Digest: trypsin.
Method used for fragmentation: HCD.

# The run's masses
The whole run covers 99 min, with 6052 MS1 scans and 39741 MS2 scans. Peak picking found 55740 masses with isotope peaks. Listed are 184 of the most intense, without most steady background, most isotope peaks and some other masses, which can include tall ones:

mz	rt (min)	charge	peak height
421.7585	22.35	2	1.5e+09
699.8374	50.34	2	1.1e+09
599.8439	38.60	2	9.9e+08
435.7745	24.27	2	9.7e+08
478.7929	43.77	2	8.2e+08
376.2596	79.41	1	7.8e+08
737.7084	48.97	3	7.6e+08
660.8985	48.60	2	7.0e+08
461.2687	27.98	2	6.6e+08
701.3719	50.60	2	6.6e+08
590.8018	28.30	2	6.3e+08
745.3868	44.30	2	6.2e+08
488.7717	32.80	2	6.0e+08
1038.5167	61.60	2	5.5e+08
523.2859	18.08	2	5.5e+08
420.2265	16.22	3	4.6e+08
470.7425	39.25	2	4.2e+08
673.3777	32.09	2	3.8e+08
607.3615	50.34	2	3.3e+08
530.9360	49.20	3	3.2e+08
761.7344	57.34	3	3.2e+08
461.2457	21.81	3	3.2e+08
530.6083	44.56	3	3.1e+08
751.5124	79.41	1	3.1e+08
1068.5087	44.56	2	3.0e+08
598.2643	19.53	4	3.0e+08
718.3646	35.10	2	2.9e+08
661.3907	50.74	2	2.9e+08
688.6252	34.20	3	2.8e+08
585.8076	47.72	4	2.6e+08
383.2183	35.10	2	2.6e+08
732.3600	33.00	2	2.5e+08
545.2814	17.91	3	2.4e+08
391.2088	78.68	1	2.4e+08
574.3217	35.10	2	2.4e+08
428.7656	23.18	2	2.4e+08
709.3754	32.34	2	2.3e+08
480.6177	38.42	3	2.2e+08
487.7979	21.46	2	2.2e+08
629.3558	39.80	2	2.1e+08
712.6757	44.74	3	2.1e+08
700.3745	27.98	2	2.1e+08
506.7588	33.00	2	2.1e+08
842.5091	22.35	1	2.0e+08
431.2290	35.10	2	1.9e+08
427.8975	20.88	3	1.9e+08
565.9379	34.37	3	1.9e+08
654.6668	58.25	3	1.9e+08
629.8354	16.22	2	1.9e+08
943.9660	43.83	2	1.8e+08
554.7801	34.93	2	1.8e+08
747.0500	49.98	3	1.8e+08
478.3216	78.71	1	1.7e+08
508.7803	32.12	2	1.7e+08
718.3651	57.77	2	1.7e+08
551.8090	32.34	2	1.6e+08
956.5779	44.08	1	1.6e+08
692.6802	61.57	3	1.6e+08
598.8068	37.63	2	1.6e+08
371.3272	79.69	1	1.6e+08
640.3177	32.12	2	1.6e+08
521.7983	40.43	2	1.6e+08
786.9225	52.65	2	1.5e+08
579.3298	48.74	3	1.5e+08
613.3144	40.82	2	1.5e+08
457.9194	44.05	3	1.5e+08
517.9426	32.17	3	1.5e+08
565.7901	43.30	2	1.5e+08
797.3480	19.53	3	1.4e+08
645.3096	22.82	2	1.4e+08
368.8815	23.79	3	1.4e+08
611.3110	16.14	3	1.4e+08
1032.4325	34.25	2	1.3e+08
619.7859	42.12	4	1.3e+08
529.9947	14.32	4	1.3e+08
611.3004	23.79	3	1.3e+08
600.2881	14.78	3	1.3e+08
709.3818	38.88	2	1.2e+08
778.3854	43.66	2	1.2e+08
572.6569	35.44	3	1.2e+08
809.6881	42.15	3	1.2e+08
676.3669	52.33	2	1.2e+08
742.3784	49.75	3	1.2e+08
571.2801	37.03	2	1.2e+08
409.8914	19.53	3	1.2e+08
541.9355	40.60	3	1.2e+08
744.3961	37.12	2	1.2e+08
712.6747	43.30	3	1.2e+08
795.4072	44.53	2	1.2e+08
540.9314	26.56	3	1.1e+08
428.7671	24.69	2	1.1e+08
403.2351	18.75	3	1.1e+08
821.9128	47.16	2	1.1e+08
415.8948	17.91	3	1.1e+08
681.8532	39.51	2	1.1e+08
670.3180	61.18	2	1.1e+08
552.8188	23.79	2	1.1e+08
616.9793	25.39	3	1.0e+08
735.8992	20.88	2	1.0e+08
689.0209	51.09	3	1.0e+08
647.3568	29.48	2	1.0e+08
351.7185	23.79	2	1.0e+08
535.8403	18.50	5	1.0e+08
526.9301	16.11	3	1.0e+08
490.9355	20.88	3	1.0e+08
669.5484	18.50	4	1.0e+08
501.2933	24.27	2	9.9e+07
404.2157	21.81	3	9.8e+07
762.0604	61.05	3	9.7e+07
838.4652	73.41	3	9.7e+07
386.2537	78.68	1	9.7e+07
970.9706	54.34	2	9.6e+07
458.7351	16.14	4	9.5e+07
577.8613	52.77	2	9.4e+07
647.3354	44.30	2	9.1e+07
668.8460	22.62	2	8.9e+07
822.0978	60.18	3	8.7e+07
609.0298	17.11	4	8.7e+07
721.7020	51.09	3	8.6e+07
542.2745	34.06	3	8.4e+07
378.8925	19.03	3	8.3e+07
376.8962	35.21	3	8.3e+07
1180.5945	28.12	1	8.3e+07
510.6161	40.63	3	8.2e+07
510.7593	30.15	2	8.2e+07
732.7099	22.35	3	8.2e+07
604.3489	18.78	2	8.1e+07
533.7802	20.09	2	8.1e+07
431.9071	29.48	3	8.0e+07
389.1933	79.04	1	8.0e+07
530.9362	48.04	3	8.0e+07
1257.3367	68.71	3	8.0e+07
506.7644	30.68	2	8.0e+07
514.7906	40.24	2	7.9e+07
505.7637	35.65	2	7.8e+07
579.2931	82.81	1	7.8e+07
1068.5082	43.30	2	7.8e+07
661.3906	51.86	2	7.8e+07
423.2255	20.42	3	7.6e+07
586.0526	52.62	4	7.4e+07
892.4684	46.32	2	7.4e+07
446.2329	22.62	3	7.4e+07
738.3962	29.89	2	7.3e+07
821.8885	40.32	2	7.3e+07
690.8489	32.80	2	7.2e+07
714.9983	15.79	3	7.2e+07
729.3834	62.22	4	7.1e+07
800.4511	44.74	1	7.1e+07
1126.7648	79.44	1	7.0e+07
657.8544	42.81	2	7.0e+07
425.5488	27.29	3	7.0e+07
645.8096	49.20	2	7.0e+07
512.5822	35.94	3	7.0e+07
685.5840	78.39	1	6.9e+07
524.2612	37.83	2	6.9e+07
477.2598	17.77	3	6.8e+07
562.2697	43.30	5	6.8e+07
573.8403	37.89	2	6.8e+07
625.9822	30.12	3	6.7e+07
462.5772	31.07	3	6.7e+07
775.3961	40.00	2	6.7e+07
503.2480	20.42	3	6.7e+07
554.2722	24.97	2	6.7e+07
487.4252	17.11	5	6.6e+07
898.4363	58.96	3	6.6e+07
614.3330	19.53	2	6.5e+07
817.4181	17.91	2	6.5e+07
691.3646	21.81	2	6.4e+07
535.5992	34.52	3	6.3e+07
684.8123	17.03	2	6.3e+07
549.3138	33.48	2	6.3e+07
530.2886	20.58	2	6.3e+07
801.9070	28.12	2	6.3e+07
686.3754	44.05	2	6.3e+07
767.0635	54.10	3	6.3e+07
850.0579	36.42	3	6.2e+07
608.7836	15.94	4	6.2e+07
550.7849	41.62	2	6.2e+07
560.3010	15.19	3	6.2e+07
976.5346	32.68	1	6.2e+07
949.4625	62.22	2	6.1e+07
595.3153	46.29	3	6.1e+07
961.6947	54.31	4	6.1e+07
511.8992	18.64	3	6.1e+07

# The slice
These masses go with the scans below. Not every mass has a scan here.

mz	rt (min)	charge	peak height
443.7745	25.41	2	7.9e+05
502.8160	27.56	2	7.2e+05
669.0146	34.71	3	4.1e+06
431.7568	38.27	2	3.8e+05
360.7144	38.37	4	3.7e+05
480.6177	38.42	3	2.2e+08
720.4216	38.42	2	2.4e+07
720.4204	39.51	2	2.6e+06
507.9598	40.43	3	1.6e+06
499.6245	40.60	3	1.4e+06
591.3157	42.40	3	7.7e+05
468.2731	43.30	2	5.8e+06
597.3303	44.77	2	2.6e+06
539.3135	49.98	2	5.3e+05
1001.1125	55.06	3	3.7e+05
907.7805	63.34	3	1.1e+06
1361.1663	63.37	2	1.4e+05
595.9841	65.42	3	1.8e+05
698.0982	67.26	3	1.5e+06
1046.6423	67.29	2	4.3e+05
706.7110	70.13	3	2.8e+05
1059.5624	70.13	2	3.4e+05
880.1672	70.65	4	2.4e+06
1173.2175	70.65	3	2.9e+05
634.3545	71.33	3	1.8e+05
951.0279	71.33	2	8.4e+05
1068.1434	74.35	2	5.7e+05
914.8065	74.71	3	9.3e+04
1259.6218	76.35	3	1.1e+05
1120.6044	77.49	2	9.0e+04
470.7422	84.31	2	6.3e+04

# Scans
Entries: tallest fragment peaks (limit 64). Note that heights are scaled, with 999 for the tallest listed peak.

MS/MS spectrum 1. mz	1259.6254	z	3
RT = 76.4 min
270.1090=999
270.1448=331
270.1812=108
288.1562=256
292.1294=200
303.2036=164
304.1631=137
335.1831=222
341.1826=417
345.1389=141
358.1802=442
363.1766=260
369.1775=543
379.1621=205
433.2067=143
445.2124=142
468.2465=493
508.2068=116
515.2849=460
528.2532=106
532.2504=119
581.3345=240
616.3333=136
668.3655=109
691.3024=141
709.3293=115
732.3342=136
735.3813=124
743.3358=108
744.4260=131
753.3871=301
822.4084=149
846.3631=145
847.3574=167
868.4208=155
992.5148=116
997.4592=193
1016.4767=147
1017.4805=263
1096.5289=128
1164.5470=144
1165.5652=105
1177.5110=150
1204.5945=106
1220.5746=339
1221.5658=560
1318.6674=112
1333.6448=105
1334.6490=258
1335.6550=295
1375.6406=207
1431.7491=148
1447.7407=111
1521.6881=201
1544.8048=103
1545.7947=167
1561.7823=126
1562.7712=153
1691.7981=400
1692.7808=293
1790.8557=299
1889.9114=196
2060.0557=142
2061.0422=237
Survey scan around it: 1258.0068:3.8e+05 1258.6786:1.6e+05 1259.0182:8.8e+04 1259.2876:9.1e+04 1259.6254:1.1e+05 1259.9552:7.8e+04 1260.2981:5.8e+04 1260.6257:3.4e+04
Interpreted peaks: 270.1090: int(PDG) | 270.1448: b3-H2O | 270.1812: int(VAV) | 288.1562: b3 | 303.2036: y3 | 345.1389: int(QES) | 358.1802: int(PIM[+15.9949]) | 369.1775: int(PDGV) | 379.1621: int(SYQ) | 433.2067: b4-H2O | 445.2124: int(SPIM[+15.9949]) | 508.2068: int(SYQE) | 515.2849: y5 | 616.3333: y6 | 691.3024: b6-NH3 | 709.3293: int(PIM[+15.9949]STY) | 735.3813: y7-H2O | 753.3871: y7 | 868.4208: y8 | 997.4592: y9 | 1096.5289: y10 | 1221.5658: b11-H2O | 1521.6881: y13 | 1691.7981: y15 | 1790.8557: y16 | 1889.9114: y17 | 2060.0557: y19 | 2061.0422: y19+i
Best candidate: TVSYQESPIM[+15.9949]STYLVAVVVGLFDYVEDHTPDGVK at M+2 - 85%

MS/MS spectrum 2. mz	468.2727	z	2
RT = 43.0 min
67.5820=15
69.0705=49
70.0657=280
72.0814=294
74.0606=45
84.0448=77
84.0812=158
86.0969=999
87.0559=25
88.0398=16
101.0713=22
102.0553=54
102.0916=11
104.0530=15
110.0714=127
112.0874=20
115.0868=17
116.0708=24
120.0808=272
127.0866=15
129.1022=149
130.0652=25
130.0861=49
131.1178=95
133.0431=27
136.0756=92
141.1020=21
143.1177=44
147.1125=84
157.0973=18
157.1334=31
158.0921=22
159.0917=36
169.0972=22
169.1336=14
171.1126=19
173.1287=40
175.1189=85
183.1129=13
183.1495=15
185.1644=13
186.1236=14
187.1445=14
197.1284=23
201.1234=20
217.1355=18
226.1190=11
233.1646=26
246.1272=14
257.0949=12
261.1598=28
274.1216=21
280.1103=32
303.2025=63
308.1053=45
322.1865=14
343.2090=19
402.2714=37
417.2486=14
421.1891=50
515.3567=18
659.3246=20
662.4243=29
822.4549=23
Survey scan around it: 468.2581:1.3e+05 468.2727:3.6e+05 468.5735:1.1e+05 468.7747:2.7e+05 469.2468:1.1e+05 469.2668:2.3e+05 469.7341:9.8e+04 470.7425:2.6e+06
Interpreted peaks: 72.0814: imm(V) | 84.0812: imm(K-NH3) | 86.0969: imm(L/I) | 120.0808: imm(F) | 129.1022: y1-H2O | 130.0861: y1-NH3 | 133.0431: imm(C(cam)) | 147.1125: y1 | 157.0973: int(VG) | 233.1646: int(FL-CO) | 246.1272: a2 | 261.1598: int(FL) | 274.1216: b2 | 280.1103: int(C[+57.0215]F-CO) | 303.2025: y3 | 308.1053: int(C[+57.0215]F) | 402.2714: y4 | 417.2486: int(FLVG) | 421.1891: b3 | 515.3567: y5 | 662.4243: y6 | 822.4549: y7
Best candidate: IC[+57.0215]FLVGVK - 99%

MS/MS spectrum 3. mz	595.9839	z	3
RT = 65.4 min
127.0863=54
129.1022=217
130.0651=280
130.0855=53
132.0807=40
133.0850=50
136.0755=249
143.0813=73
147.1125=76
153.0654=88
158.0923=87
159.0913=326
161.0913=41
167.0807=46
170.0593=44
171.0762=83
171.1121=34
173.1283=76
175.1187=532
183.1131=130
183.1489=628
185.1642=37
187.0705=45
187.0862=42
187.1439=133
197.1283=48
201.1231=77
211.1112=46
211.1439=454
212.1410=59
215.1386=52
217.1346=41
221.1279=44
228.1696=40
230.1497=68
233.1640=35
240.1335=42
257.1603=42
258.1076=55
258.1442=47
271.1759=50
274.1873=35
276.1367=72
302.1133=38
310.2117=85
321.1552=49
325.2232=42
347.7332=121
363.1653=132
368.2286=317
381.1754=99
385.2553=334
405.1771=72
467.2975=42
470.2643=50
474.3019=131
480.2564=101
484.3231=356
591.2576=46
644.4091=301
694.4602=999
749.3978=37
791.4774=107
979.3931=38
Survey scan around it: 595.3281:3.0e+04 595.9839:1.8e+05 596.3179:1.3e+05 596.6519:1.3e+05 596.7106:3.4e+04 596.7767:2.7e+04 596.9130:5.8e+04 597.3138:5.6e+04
Interpreted peaks: 158.0923: y1-NH3 | 159.0913: imm(W) | 173.1283: int(SI-CO) | 175.1187: y1 | 183.1131: int(SI-H2O) | 183.1489: int(IP-CO) | 197.1283: int(VP) | 201.1231: int(SI) | 211.1439: int(IP) | 212.1410: b2-CH4SO | 230.1497: int(KE-CO) | 240.1335: int(KE-H2O) | 258.1442: int(KE) | 271.1759: y2-NH3 | 276.1367: b2 | 302.1133: int(WD) | 310.2117: int(PIV) | 347.7332: y6(2+) | 368.2286: y3-NH3 | 385.2553: y3 | 405.1771: b3 | 467.2975: y4-NH3 | 484.3231: y4 | 591.2576: b4 | 694.4602: y6 | 979.3931: b7
Best candidate: M[+15.9949]KEWWDSIPIVPIR - 99%

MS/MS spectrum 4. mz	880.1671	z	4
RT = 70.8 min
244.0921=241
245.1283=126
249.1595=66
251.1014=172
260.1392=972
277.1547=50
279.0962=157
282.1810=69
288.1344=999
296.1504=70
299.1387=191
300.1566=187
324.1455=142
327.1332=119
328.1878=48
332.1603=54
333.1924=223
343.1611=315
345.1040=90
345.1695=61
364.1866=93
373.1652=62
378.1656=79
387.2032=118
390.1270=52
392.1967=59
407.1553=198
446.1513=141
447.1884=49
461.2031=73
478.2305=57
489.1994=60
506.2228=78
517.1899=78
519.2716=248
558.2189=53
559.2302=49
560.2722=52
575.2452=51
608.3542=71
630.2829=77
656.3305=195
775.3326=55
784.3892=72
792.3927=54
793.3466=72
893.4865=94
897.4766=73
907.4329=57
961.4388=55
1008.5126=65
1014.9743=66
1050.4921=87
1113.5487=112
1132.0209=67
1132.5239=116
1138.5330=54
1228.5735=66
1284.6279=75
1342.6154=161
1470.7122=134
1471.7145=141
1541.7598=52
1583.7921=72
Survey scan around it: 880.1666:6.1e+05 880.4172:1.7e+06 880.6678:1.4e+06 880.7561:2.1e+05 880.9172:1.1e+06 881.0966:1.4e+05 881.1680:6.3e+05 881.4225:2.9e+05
Interpreted peaks: 244.0921: int(QD) | 249.1595: int(LY-CO) | 251.1014: int(DY-CO) | 260.1392: y3(2+) | 277.1547: int(LY) | 279.0962: int(DY) | 288.1344: b2 | 296.1504: int(HW-CO) | 299.1387: int(YY-CO) | 324.1455: int(HW) | 327.1332: int(YY) | 333.1924: y2 | 343.1611: int(VQD) | 345.1040: int(DND) | 345.1695: int(WW-CO) | 364.1866: int(SLY) | 373.1652: int(WW) | 378.1656: int(DYV) | 387.2032: b3 | 407.1553: int(QDY) | 446.1513: int(TDND) | 506.2228: int(VQDY) | 519.2716: y3 | 630.2829: b5 | 656.3305: y4 | 784.3892: y5 | 793.3466: b6 | 897.4766: y6 | 961.4388: b8-H2O | 1008.5126: y7-H2O | 1014.9743: y16(2+) | 1050.4921: y17(2+) | 1113.5487: y8 | 1132.0209: y18(2+) | 1132.5239: y18(2+)+i | 1228.5735: y9 | 1342.6154: y10 | 1470.7122: y11 | 1471.7145: y11+i | 1583.7921: y12
Best candidate: TWVQDYVSLYYATDNDIKNDSELQHWWK - 99%

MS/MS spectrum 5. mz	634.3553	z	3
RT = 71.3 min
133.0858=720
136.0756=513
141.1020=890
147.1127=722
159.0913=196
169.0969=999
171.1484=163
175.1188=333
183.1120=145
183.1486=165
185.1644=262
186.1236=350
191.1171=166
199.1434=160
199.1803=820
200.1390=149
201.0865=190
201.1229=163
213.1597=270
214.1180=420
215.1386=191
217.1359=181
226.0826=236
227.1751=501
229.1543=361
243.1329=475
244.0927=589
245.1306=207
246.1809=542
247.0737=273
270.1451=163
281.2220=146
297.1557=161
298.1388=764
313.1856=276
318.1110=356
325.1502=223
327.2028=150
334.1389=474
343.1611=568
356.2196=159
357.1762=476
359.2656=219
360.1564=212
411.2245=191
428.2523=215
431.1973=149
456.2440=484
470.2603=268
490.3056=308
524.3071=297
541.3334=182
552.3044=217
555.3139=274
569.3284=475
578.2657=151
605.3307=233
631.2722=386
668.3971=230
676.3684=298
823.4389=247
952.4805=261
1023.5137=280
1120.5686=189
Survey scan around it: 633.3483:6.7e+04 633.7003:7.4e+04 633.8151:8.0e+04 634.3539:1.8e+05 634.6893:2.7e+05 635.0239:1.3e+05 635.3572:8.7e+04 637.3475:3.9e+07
Interpreted peaks: 147.1127: y1 | 199.1803: a2 | 227.1751: b2 | 229.1543: y2-NH3 | 246.1809: y2 | 298.1388: int(PAE) | 313.1856: int(NVV) | 318.1110: int(ADM) | 325.1502: int(ENV-H2O) | 334.1389: int(FAD) | 343.1611: int(ENV) | 356.2196: b3 | 357.1762: int(LEN) | 359.2656: y3 | 360.1564: int(DML) | 411.2245: int(LPAE) | 431.1973: int(ADML) | 456.2440: int(LENV) | 470.2603: b4 | 490.3056: y4 | 541.3334: a5 | 552.3044: b5-NH3 | 569.3284: b5 | 605.3307: y5 | 631.2722: int(PAEFAD) | 668.3971: b6 | 676.3684: y6 | 823.4389: y7 | 952.4805: y8 | 1023.5137: y9 | 1120.5686: y10
Best candidate: ILENVVLPAEFADMLVK - 99%

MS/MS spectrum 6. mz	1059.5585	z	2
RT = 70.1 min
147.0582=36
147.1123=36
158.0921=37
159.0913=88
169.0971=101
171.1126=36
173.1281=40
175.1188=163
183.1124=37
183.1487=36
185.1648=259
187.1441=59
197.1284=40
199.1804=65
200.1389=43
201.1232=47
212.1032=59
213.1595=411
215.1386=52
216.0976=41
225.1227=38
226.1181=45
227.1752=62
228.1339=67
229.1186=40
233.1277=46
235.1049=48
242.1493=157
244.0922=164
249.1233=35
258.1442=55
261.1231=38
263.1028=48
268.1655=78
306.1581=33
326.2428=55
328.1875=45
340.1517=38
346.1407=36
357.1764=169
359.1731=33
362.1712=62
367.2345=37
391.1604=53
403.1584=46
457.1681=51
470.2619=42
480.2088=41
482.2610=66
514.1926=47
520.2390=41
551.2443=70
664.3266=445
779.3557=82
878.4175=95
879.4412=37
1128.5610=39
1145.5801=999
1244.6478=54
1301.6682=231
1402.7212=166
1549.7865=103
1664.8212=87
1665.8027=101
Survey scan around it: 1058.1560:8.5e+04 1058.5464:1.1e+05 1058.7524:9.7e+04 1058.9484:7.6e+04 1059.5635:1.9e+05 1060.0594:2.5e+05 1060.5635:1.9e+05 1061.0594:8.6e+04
Interpreted peaks: 158.0921: y1-NH3 | 169.0971: int(PA) | 171.1126: int(AV) | 175.1188: y1 | 185.1648: a2 | 197.1284: int(VP) | 199.1804: int(LL-CO) | 201.1232: int(DL-CO) | 213.1595: b2 | 216.0976: int(QD-CO) | 227.1752: int(LL) | 229.1186: int(DL) | 242.1493: int(LQ) | 244.0922: int(QD) | 249.1233: int(FT) | 258.1442: int(TGV) | 263.1028: int(DF) | 268.1655: int(VPA) | 306.1581: y2 | 326.2428: b3 | 328.1875: int(VDL) | 357.1764: int(LQD) | 359.1731: int(LAC[+71.0371]) | 367.2345: int(VPAV) | 391.1604: int(QDF) | 470.2619: int(LLQD) | 480.2088: y3 | 482.2610: int(PAVVD) | 551.2443: y4 | 664.3266: y5 | 779.3557: y6 | 878.4175: y7 | 1128.5610: y10-NH3 | 1145.5801: y10 | 1244.6478: y11 | 1301.6682: y12 | 1402.7212: y13 | 1549.7865: y14 | 1664.8212: y15
Best candidate: VLLQDFTGVPAVVDLAC[+71.0371]MR - 90%

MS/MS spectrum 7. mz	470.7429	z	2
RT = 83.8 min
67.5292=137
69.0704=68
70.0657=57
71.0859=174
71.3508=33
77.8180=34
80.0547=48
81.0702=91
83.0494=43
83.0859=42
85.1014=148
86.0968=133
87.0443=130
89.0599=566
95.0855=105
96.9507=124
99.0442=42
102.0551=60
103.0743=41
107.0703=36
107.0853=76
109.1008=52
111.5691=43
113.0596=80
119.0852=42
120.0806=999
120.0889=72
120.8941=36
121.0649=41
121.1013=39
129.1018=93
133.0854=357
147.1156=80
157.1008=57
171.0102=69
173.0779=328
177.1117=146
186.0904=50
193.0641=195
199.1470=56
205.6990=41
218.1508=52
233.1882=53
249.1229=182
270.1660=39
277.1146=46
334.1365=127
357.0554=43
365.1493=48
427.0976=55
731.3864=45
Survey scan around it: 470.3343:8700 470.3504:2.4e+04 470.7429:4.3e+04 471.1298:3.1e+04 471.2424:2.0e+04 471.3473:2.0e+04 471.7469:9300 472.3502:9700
Interpreted peaks: none
Best candidate: none found

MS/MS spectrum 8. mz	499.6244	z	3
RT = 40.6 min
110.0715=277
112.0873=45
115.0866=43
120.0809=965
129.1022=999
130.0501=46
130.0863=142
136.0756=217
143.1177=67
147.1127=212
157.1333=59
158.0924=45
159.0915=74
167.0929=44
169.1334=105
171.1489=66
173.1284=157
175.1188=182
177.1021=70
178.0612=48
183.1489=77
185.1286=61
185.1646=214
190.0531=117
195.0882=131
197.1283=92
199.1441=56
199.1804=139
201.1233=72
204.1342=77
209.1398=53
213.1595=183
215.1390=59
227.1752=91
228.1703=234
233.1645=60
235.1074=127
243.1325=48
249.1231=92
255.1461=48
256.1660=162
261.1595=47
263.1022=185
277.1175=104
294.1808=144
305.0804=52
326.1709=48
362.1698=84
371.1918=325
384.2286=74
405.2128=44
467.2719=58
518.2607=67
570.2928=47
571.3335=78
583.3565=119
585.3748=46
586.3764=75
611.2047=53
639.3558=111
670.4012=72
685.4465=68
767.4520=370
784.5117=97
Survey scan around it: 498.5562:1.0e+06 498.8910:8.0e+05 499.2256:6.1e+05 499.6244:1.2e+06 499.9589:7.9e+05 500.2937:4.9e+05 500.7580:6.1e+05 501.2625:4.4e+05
Interpreted peaks: 112.0873: imm(R-NH3) | 120.0809: imm(F) | 129.1022: a1 | 130.0863: y1-NH3 | 147.1127: y1 | 169.1334: int(PV-CO) | 185.1646: int(VI-CO) | 197.1283: int(PV) | 204.1342: y2 | 213.1595: int(VI) | 228.1703: a2 | 235.1074: int(DF-CO) | 256.1660: b2 | 263.1022: int(DF) | 362.1698: int(VDF) | 371.1918: b3 | 384.2286: y7(2+) | 467.2719: int(PVNR) | 518.2607: b4 | 571.3335: y5 | 670.4012: y6 | 767.4520: y7
Best candidate: [+57.0215]-VVDFVIPVNRPGK - 60% or VVD[+57.0215]FVIPVNRPGK - 10%

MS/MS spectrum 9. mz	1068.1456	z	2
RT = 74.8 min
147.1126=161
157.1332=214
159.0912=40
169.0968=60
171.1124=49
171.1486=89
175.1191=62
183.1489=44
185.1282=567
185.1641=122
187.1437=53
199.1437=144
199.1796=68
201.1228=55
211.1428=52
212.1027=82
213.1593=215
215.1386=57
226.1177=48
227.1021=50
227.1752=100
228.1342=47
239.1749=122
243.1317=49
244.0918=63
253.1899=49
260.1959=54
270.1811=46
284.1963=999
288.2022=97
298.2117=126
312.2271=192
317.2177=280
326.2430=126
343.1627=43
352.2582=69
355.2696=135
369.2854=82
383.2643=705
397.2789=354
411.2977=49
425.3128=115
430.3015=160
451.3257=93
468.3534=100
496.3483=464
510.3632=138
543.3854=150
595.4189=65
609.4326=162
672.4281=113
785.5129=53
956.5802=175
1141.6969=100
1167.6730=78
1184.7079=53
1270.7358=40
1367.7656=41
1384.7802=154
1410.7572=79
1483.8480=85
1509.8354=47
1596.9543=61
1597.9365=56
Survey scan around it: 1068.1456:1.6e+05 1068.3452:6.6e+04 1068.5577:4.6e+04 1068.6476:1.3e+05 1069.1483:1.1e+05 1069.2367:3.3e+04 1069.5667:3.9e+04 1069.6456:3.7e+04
Interpreted peaks: none
Best candidate: no peptide assigned

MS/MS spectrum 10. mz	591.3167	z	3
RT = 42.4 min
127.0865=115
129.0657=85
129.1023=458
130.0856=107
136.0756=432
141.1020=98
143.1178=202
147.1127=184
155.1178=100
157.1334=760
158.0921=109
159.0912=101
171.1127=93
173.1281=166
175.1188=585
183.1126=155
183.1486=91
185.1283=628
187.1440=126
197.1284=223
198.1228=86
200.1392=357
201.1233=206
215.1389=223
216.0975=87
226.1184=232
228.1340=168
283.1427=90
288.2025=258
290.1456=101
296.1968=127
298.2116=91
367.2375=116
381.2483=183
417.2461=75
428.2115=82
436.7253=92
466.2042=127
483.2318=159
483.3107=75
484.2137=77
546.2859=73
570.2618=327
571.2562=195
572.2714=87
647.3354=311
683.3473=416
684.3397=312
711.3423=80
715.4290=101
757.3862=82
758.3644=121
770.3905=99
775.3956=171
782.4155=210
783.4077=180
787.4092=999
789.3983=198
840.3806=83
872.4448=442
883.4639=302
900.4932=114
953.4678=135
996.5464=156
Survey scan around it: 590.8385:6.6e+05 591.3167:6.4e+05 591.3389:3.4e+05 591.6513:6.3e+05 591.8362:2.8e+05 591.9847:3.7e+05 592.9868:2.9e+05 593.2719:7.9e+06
Interpreted peaks: 158.0921: y1-NH3 | 175.1188: y1 | 288.2025: y2 | 417.2461: y3 | 428.2115: y7-NH3(2+) | 436.7253: y7(2+) | 546.2859: y4 | 647.3354: y5 | 757.3862: y6-H2O | 758.3644: y6-NH3 | 770.3905: b7-NH3 | 775.3956: y6 | 787.4092: b7 | 872.4448: y7 | 883.4639: b8-NH3 | 900.4932: b8
Best candidate: RPLFGTDLPQTEEIR - 99%

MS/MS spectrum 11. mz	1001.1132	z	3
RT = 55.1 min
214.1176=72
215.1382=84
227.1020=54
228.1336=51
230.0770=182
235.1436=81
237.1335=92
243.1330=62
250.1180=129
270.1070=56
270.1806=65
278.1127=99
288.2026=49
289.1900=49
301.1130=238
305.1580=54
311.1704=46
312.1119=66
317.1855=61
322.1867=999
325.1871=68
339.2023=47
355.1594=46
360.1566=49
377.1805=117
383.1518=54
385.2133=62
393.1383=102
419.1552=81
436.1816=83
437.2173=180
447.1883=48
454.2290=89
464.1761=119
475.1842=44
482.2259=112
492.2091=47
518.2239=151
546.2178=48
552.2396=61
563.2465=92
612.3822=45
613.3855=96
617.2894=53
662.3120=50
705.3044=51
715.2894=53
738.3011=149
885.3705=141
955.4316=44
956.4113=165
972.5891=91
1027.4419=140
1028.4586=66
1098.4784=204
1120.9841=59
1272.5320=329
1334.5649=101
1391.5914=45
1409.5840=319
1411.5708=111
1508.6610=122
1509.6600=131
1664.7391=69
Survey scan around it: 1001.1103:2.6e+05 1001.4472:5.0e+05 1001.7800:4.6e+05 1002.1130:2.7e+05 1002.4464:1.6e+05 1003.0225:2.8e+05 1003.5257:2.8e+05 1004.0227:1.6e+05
Interpreted peaks: 214.1176: int(AAA) | 230.0770: int(DN) | 237.1335: int(VH) | 250.1180: int(NY-CO) | 270.1806: b3 | 278.1127: int(NY) | 301.1130: int(ADN) | 305.1580: y2-NH3 | 312.1119: int(HC[+71.0371]) | 322.1867: y2 | 377.1805: int(NYV) | 383.1518: int(HC[+71.0371]A) | 385.2133: b4 | 393.1383: int(DNY) | 437.2173: y3 | 464.1761: int(ADNY) | 482.2259: b5-NH3 | 492.2091: int(DNYV) | 552.2396: y4 | 662.3120: b6 | 705.3044: y12(2+) | 738.3011: y6 | 885.3705: y7 | 955.4316: y18(2+) | 956.4113: y8 | 1027.4419: y9 | 1098.4784: y10 | 1120.9841: y21(2+) | 1272.5320: y11 | 1391.5914: y12-H2O | 1409.5840: y12 | 1508.6610: y13 | 1509.6600: y13+i | 1664.7391: y15
Best candidate: VVADNYVTDDSGTGVVHC[+71.0371]AAAFGEDDFR - 90%

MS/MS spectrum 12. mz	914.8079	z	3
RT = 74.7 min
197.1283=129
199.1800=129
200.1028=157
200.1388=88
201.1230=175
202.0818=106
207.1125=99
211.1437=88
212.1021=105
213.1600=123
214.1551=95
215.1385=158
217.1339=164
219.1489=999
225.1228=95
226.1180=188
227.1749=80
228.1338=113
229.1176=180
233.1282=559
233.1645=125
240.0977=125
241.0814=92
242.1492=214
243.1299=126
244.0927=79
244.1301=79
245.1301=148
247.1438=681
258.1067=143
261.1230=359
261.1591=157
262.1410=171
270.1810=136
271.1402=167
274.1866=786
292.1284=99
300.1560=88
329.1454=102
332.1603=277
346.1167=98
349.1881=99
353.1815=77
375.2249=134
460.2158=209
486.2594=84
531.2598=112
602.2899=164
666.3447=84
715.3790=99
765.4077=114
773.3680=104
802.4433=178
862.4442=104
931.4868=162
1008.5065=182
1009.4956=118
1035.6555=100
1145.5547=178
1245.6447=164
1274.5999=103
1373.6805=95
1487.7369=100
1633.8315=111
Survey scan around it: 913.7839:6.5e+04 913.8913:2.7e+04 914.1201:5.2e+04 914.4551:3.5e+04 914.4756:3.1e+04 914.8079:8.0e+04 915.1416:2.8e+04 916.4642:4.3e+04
Interpreted peaks: 219.1489: a2 | 244.0927: int(GAD) | 244.1301: y2-H2O | 247.1438: b2 | 262.1410: y2 | 271.1402: int(AQA) | 332.1603: int(PYA) | 375.2249: y3 | 486.2594: y4-NH3 | 531.2598: int(PYAQA) | 602.2899: int(PYAQAA) | 666.3447: y5 | 765.4077: y6 | 862.4442: y7-H2O | 931.4868: b17(2+) | 1008.5065: y9 | 1145.5547: y10 | 1274.5999: y11 | 1373.6805: y12 | 1633.8315: y14
Best candidate: VFFPYAQAAIFLVEHGADVYQIDK at M+1 - 45% or VFFPYAQAALFLVEHGADVYQIDK at M+1 - 45%

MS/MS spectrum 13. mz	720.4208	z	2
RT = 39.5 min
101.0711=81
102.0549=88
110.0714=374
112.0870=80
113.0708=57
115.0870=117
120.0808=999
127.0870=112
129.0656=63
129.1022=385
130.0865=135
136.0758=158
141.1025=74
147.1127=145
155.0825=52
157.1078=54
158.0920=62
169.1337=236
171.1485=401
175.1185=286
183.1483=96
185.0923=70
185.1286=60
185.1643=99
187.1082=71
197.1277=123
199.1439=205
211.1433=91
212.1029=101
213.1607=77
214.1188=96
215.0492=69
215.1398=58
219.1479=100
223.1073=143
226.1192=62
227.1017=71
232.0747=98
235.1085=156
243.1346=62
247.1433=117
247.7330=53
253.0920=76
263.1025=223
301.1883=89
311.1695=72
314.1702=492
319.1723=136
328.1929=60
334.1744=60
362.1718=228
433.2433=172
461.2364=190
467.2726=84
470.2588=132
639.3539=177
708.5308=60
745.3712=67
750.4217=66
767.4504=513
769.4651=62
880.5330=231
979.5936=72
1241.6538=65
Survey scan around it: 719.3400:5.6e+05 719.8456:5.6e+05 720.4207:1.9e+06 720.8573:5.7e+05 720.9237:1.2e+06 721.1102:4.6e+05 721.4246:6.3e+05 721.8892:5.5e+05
Interpreted peaks: 112.0870: imm(R-NH3) | 120.0808: imm(F) | 129.1022: y1-H2O | 130.0865: y1-NH3 | 147.1127: y1 | 171.1485: a2 | 187.1082: y2-NH3 | 199.1439: b2 | 301.1883: y3 | 311.1695: int(PVN) | 314.1702: b3 | 362.1718: int(VDF) | 433.2433: a4 | 461.2364: b4 | 467.2726: int(PVNR) | 750.4217: y7-NH3 | 767.4504: y7 | 880.5330: y8 | 979.5936: y9
Best candidate: VVDFVIPVNRPGK - 99%

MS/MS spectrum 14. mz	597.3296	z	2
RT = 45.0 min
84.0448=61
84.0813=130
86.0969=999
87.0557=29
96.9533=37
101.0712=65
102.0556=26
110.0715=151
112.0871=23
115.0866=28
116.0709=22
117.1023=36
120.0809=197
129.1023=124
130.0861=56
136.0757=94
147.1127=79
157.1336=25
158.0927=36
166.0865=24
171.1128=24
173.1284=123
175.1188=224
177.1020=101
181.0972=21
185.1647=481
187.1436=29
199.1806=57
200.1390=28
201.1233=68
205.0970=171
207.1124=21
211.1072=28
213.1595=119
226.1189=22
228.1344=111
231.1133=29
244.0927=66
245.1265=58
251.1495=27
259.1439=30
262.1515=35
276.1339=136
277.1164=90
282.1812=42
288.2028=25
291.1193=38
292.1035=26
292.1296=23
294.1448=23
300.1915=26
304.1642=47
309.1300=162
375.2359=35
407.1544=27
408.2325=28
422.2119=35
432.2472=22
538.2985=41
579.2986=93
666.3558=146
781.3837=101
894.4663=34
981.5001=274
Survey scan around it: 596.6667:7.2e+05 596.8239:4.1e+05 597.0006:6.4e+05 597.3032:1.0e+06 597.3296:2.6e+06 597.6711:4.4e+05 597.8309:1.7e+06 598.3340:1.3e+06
Interpreted peaks: 84.0448: imm(Q-NH3) | 86.0969: imm(L/I) | 101.0712: imm(Q) | 112.0871: imm(R-NH3) | 136.0757: imm(Y) | 158.0927: y1-NH3 | 173.1284: int(SL-CO) | 175.1188: y1 | 185.1647: a2 | 201.1233: int(SL) | 213.1595: b2 | 244.0927: int(DQ) | 245.1265: y2-NH3 | 262.1515: y2 | 282.1812: b3-H2O | 292.1296: int(QY) | 300.1915: b3 | 375.2359: y3 | 407.1544: int(DQY) | 538.2985: y4 | 666.3558: y5 | 781.3837: y6 | 894.4663: y7 | 981.5001: y8
Best candidate: LVSLDQYISR - 99%

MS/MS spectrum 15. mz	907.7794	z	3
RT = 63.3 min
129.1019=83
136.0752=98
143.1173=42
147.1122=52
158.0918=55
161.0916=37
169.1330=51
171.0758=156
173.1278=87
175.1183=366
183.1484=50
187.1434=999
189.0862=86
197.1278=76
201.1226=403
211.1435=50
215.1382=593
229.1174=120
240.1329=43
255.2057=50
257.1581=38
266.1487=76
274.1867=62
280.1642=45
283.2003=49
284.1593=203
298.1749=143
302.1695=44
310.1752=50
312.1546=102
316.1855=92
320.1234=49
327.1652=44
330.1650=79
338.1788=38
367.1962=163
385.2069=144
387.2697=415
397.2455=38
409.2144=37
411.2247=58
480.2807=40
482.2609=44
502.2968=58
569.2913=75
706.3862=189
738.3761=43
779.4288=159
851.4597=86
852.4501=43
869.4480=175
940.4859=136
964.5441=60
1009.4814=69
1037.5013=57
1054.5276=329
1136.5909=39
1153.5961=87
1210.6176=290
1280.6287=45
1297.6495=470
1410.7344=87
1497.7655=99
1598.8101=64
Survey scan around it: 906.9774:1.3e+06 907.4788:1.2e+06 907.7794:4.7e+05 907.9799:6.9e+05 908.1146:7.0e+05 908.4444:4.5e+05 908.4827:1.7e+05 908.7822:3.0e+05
Interpreted peaks: 129.1019: y1-H2O | 136.0752: imm(Y) | 147.1122: y1 | 201.1226: a2 | 229.1174: b2 | 302.1695: a3 | 310.1752: y2 | 312.1546: b3-H2O | 330.1650: b3 | 411.2247: y3 | 482.2609: y4 | 569.2913: y5 | 738.3761: b7 | 779.4288: y7 | 851.4597: b8 | 964.5441: b9 | 1009.4814: y9 | 1136.5909: b11
Best candidate: DITLASHLIGDM[+15.9949]SGATIDDPLSATYK - 98%
Probable co-eluting peptide: TLTSLSGVNAYGFDLVR/2 at m/z 906.98, with 175.1183: y1 | 215.1382: b2 | 274.1867: y2 | 316.1855: b3 | 387.2697: y3 | 502.2968: y4 | 706.3862: y6 | 869.4480: y7 | 940.4859: y8 | 1054.5276: y9 | 1153.5961: y10 | 1210.6176: y11 | 1297.6495: y12 | 1410.7344: y13 | 1497.7655: y14 | 1598.8101: y15

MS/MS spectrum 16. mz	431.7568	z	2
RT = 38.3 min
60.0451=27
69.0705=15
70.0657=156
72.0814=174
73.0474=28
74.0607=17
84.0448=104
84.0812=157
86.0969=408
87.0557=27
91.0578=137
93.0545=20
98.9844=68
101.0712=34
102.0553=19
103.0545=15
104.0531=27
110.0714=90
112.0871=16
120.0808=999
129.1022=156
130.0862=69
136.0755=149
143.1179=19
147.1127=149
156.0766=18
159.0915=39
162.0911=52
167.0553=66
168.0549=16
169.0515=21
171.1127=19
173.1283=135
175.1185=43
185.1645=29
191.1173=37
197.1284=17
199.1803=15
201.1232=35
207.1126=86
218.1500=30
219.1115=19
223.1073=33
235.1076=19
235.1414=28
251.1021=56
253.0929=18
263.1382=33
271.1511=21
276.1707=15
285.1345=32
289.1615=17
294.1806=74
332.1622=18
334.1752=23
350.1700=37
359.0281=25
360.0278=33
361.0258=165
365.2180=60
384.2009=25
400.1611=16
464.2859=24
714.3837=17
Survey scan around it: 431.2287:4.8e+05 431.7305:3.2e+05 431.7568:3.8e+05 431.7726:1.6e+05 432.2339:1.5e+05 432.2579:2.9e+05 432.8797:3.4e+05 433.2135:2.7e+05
Interpreted peaks: none
Best candidate: no reliable match

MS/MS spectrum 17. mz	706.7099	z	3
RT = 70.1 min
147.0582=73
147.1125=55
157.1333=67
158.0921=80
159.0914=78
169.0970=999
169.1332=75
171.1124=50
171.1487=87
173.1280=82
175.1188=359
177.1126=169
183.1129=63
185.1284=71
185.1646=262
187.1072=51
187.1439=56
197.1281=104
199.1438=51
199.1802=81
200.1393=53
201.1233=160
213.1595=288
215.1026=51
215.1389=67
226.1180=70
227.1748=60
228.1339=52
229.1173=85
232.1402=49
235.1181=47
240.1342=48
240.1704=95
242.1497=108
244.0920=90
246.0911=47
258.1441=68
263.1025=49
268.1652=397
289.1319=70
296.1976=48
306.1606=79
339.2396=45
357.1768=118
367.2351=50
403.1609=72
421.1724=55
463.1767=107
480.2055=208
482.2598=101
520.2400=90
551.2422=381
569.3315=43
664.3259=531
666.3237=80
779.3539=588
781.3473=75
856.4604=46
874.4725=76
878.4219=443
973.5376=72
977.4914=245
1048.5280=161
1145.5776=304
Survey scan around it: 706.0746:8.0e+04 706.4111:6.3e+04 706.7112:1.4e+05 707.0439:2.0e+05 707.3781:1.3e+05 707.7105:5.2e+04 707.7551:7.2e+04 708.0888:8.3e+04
Same neutral mass as scan 6, in a different charge state and at about the same time. Recurring here: that scan's y1, y2, y3, y4, y5, y6, y7 and y10.
Interpreted peaks: 157.1333: int(LA-CO) | 158.0921: y1-NH3 | 169.0970: int(PA) | 169.1332: int(VP-CO) | 171.1124: int(AV) | 171.1487: int(VV-CO) | 175.1188: y1 | 185.1284: int(LA) | 185.1646: a2 | 187.1072: int(VD-CO) | 197.1281: int(VP) | 199.1438: int(VV) | 199.1802: int(LL-CO) | 201.1233: int(DL-CO) | 213.1595: b2 | 215.1026: int(VD) | 227.1748: int(LL) | 229.1173: int(DL) | 240.1342: int(TGV-H2O) | 242.1497: int(LQ) | 244.0920: int(QD) | 246.0911: int(AC[+71.0371]) | 258.1441: int(TGV) | 263.1025: int(DF) | 268.1652: int(VPA) | 289.1319: y2-NH3 | 306.1606: y2 | 357.1768: int(LQD) | 367.2351: int(VPAV) | 421.1724: int(DFTG) | 463.1767: y3-NH3 | 480.2055: y3 | 482.2598: int(PAVVD) | 551.2422: y4 | 569.3315: b5 | 664.3259: y5 | 779.3539: y6 | 856.4604: b8-H2O | 874.4725: b8 | 878.4219: y7 | 973.5376: b9 | 977.4914: y8 | 1048.5280: y9 | 1145.5776: y10
Best candidate: VLLQDFTGVPAVVDLAC[+71.0371]MR - 90%

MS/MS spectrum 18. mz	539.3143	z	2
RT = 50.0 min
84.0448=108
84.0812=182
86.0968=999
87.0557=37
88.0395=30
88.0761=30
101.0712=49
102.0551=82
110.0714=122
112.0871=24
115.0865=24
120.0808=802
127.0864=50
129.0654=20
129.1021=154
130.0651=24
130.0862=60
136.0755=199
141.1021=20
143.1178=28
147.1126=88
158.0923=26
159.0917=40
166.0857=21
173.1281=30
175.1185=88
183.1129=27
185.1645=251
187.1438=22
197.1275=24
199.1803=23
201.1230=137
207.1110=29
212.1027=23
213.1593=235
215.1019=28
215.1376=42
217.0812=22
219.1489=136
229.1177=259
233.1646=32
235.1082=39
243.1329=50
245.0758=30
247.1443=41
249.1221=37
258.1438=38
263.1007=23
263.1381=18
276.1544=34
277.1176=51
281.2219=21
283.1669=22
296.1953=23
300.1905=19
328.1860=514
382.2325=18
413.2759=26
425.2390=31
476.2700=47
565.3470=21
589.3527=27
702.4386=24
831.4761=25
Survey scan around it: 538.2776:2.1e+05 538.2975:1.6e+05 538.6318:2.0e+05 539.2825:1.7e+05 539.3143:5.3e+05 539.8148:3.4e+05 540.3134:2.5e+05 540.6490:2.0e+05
Interpreted peaks: 84.0448: imm(E-H2O) | 84.0812: imm(K-NH3) | 86.0968: imm(L/I) | 102.0551: imm(E) | 120.0808: imm(F) | 129.1021: y1-H2O | 130.0862: y1-NH3 | 147.1126: y1 | 219.1489: a2 | 247.1443: b2 | 258.1438: y2-H2O | 276.1544: y2 | 476.2700: y4 | 589.3527: y5 | 702.4386: y6 | 831.4761: y7
Best candidate: VFEILSIEK - 99%

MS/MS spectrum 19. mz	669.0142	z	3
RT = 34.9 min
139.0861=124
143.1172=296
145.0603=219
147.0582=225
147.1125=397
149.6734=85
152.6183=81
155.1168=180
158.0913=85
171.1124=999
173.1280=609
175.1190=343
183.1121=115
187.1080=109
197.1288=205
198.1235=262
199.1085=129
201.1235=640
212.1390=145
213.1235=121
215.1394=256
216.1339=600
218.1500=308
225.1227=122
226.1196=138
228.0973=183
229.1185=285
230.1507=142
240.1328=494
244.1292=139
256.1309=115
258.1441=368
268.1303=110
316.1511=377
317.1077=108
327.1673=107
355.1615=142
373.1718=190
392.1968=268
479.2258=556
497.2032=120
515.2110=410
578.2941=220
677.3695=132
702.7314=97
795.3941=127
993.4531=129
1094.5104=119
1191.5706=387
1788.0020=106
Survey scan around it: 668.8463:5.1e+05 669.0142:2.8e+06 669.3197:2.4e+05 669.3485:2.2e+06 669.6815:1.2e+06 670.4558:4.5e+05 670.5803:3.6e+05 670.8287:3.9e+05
Interpreted peaks: 143.1172: a2 | 145.0603: int(GS) | 147.1125: y1 | 171.1124: b2 | 187.1080: int(VS) | 198.1235: int(SK-H2O) | 199.1085: int(PT) | 201.1235: y2-NH3 | 216.1339: int(SK) | 218.1500: y2 | 229.1185: int(LD) | 230.1507: a3 | 240.1328: b3-H2O | 258.1441: b3 | 316.1511: int(SLD) | 317.1077: int(SND) | 373.1718: int(GSLD) | 392.1968: y3 | 479.2258: y4 | 515.2110: int(PTSND) | 578.2941: y5 | 677.3695: y6 | 993.4531: y9 | 1094.5104: y10 | 1191.5706: y11
Best candidate: LGSLDLSKPTSNDVVSC[+71.0371]AK - 90%

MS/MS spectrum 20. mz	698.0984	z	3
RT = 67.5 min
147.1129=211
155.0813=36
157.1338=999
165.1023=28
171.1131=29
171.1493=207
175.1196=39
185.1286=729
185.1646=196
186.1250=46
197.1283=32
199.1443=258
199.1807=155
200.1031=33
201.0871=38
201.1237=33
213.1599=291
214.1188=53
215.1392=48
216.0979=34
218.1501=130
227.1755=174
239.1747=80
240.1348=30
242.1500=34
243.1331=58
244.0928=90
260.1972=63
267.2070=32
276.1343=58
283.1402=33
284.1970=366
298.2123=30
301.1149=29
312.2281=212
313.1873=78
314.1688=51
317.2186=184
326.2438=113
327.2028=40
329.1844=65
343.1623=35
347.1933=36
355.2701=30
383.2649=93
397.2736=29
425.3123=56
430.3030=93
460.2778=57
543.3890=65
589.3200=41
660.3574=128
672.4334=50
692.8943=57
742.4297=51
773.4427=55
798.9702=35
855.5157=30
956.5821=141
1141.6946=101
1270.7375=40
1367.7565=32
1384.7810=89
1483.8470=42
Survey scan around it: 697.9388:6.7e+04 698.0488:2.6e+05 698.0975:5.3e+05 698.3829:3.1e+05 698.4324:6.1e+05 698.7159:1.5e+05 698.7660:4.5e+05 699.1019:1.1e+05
Interpreted peaks: 147.1129: y1 | 157.1338: a2 | 171.1131: int(LG) | 171.1493: int(VV-CO) | 185.1286: b2 | 185.1646: int(IV-CO) | 186.1250: int(GK) | 199.1443: int(VV) | 199.1807: int(LL-CO) | 213.1599: int(IV) | 214.1188: int(VN) | 215.1392: int(LE-CO) | 216.0979: int(NE-CO) | 227.1755: int(LL) | 243.1331: int(LE) | 244.0928: int(NE) | 260.1972: y2 | 284.1970: b3 | 301.1149: int(NEG) | 312.2281: int(IVV) | 317.2186: y3 | 326.2438: int(VLL) | 327.2028: int(LVN) | 343.1623: int(VNE) | 355.2701: a4 | 383.2649: b4 | 425.3123: int(IVVL) | 430.3030: y4 | 543.3890: y5 | 672.4334: y6 | 692.8943: y13(2+) | 742.4297: y14(2+) | 798.9702: y15(2+) | 855.5157: y16(2+) | 956.5821: y9 | 1141.6946: y11 | 1270.7375: y12 | 1367.7565: y13-NH3 | 1384.7810: y13 | 1483.8470: y14
Best candidate: AIVVLLVNEGKGNLELLGLK - 99%

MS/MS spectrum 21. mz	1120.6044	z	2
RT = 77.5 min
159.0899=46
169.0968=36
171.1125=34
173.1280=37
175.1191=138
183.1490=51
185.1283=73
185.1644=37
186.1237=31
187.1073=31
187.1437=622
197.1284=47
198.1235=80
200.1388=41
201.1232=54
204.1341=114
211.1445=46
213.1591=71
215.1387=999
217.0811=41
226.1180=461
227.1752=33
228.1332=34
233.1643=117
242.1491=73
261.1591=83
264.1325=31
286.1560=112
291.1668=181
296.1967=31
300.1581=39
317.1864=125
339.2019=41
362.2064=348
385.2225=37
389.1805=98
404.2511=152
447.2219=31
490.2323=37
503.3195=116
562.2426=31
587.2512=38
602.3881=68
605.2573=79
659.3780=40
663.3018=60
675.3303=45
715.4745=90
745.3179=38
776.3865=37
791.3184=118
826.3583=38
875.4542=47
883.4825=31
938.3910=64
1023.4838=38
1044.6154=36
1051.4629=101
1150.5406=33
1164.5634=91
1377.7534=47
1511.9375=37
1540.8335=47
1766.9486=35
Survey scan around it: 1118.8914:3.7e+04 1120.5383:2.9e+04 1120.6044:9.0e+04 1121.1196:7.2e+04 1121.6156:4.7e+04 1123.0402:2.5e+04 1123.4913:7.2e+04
Interpreted peaks: 173.1280: int(LS-CO) | 183.1490: int(LP-CO) | 185.1644: int(LV-CO) | 186.1237: y2-H2O | 187.1073: y2-NH3 | 187.1437: a2 | 197.1284: b2-H2O | 198.1235: int(PQ-CO) | 201.1232: int(LS) | 204.1341: y2 | 211.1445: int(LP) | 213.1591: int(LV) | 215.1387: b2 | 217.0811: int(TD) | 226.1180: int(PQ) | 227.1752: int(IL) | 233.1643: int(LF-CO) | 261.1591: int(LF) | 291.1668: y3 | 339.2019: int(LPQ) | 362.2064: b3 | 389.1805: int(PQY) | 404.2511: y4 | 447.2219: int(ADFI) | 490.2323: int(PQYT) | 503.3195: y5 | 602.3881: y6 | 605.2573: int(PQYTD) | 715.4745: y7 | 883.4825: y16(2+) | 1377.7534: y13 | 1540.8335: y14
Best candidate: TLFLPQYTDADFILVVLSGK - 85% or TLFLPQC[+57.0215]TDADFILVVLSGK at M+3 - 5%

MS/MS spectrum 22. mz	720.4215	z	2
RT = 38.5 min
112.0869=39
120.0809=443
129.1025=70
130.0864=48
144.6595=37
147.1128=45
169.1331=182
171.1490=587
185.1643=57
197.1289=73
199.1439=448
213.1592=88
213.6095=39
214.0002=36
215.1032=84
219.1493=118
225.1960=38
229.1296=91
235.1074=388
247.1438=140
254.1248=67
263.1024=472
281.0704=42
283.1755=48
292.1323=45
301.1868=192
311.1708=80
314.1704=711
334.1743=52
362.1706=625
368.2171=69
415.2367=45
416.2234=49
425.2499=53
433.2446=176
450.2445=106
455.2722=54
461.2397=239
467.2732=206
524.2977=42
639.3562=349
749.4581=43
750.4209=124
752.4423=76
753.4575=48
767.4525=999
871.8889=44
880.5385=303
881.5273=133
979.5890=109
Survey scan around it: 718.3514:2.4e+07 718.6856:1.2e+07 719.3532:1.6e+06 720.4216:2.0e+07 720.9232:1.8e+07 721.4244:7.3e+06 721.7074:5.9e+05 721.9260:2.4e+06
The same precursor as scan 13. The peaks in common include that scan's b2, b3, b4, y1, y3, y7 and y8.
Interpreted peaks: 112.0869: imm(R-NH3) | 120.0809: imm(F) | 129.1025: y1-H2O | 130.0864: y1-NH3 | 147.1128: y1 | 169.1331: int(PV-CO) | 171.1490: a2 | 185.1643: int(VI-CO) | 197.1289: int(PV) | 199.1439: b2 | 213.1592: int(VI) | 215.1032: int(VD) | 219.1493: int(FV-CO) | 235.1074: int(DF-CO) | 247.1438: int(FV) | 263.1024: int(DF) | 283.1755: y3-H2O | 301.1868: y3 | 311.1708: int(PVN) | 314.1704: b3 | 362.1706: int(VDF) | 433.2446: a4 | 461.2397: b4 | 467.2732: int(PVNR) | 750.4209: y7-NH3 | 767.4525: y7 | 880.5385: y8
Best candidate: VVDFVIPVNRPGK - 99%

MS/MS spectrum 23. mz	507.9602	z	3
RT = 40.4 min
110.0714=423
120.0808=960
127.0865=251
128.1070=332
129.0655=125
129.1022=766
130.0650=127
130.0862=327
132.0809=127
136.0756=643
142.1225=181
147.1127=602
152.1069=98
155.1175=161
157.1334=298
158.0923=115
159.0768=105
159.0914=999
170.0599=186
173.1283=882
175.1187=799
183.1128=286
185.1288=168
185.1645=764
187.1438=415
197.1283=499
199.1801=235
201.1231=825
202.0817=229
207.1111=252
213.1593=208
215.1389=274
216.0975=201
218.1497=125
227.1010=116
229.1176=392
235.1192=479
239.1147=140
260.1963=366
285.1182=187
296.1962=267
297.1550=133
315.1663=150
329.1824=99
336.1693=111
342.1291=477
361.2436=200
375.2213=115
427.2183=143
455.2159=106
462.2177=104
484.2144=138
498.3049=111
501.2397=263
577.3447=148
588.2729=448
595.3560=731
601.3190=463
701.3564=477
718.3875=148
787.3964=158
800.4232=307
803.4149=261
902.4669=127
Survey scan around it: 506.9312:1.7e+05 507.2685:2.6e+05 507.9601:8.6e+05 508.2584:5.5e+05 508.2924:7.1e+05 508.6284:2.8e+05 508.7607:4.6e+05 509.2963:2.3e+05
Interpreted peaks: 110.0714: imm(H) | 129.1022: y1-H2O | 130.0862: y1-NH3 | 147.1127: y1 | 173.1283: a2 | 183.1128: b2-H2O | 201.1231: b2 | 260.1963: y2 | 297.1550: b3-H2O | 315.1663: b3 | 336.1693: int(PHT) | 361.2436: y3 | 498.3049: y4 | 577.3447: y5-H2O | 595.3560: y5
Best candidate: VTNSIALLDPHTLK - 99%

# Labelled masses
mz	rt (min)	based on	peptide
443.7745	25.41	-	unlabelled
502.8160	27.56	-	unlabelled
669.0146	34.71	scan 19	LGSLDLSKPTSNDVVSC[+71.0371]AK
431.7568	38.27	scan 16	unlabelled
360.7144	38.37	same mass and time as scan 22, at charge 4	VVDFVIPVNRPGK
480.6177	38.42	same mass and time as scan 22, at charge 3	VVDFVIPVNRPGK
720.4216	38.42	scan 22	VVDFVIPVNRPGK
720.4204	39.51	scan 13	VVDFVIPVNRPGK
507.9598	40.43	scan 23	VTNSIALLDPHTLK
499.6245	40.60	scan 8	[+57.0215]-VVDFVIPVNRPGK (uncertain)
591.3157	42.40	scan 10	RPLFGTDLPQTEEIR
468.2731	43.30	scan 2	IC[+57.0215]FLVGVK
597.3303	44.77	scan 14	LVSLDQYISR
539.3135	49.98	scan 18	VFEILSIEK
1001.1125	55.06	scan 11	VVADNYVTDDSGTGVVHC[+71.0371]AAAFGEDDFR
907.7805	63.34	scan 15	DITLASHLIGDM[+15.9949]SGATIDDPLSATYK
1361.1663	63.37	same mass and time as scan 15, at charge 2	DITLASHLIGDM[+15.9949]SGATIDDPLSATYK
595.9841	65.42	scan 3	M[+15.9949]KEWWDSIPIVPIR
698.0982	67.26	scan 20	AIVVLLVNEGKGNLELLGLK
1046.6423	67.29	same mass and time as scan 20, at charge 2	AIVVLLVNEGKGNLELLGLK
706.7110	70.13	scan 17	VLLQDFTGVPAVVDLAC[+71.0371]MR
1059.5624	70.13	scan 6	VLLQDFTGVPAVVDLAC[+71.0371]MR
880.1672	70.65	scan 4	TWVQDYVSLYYATDNDIKNDSELQHWWK
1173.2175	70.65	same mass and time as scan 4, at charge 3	TWVQDYVSLYYATDNDIKNDSELQHWWK
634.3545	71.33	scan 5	ILENVVLPAEFADMLVK
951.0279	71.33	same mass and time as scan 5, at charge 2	ILENVVLPAEFADMLVK
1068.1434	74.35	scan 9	unlabelled
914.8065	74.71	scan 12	VFFPYAQAAIFLVEHGADVYQIDK at M+1 (I or L uncertain)
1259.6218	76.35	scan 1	TVSYQESPIM[+15.9949]STYLVAVVVGLFDYVEDHTPDGVK at M+2
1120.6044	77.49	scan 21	TLFLPQYTDADFILVVLSGK
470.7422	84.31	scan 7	unlabelled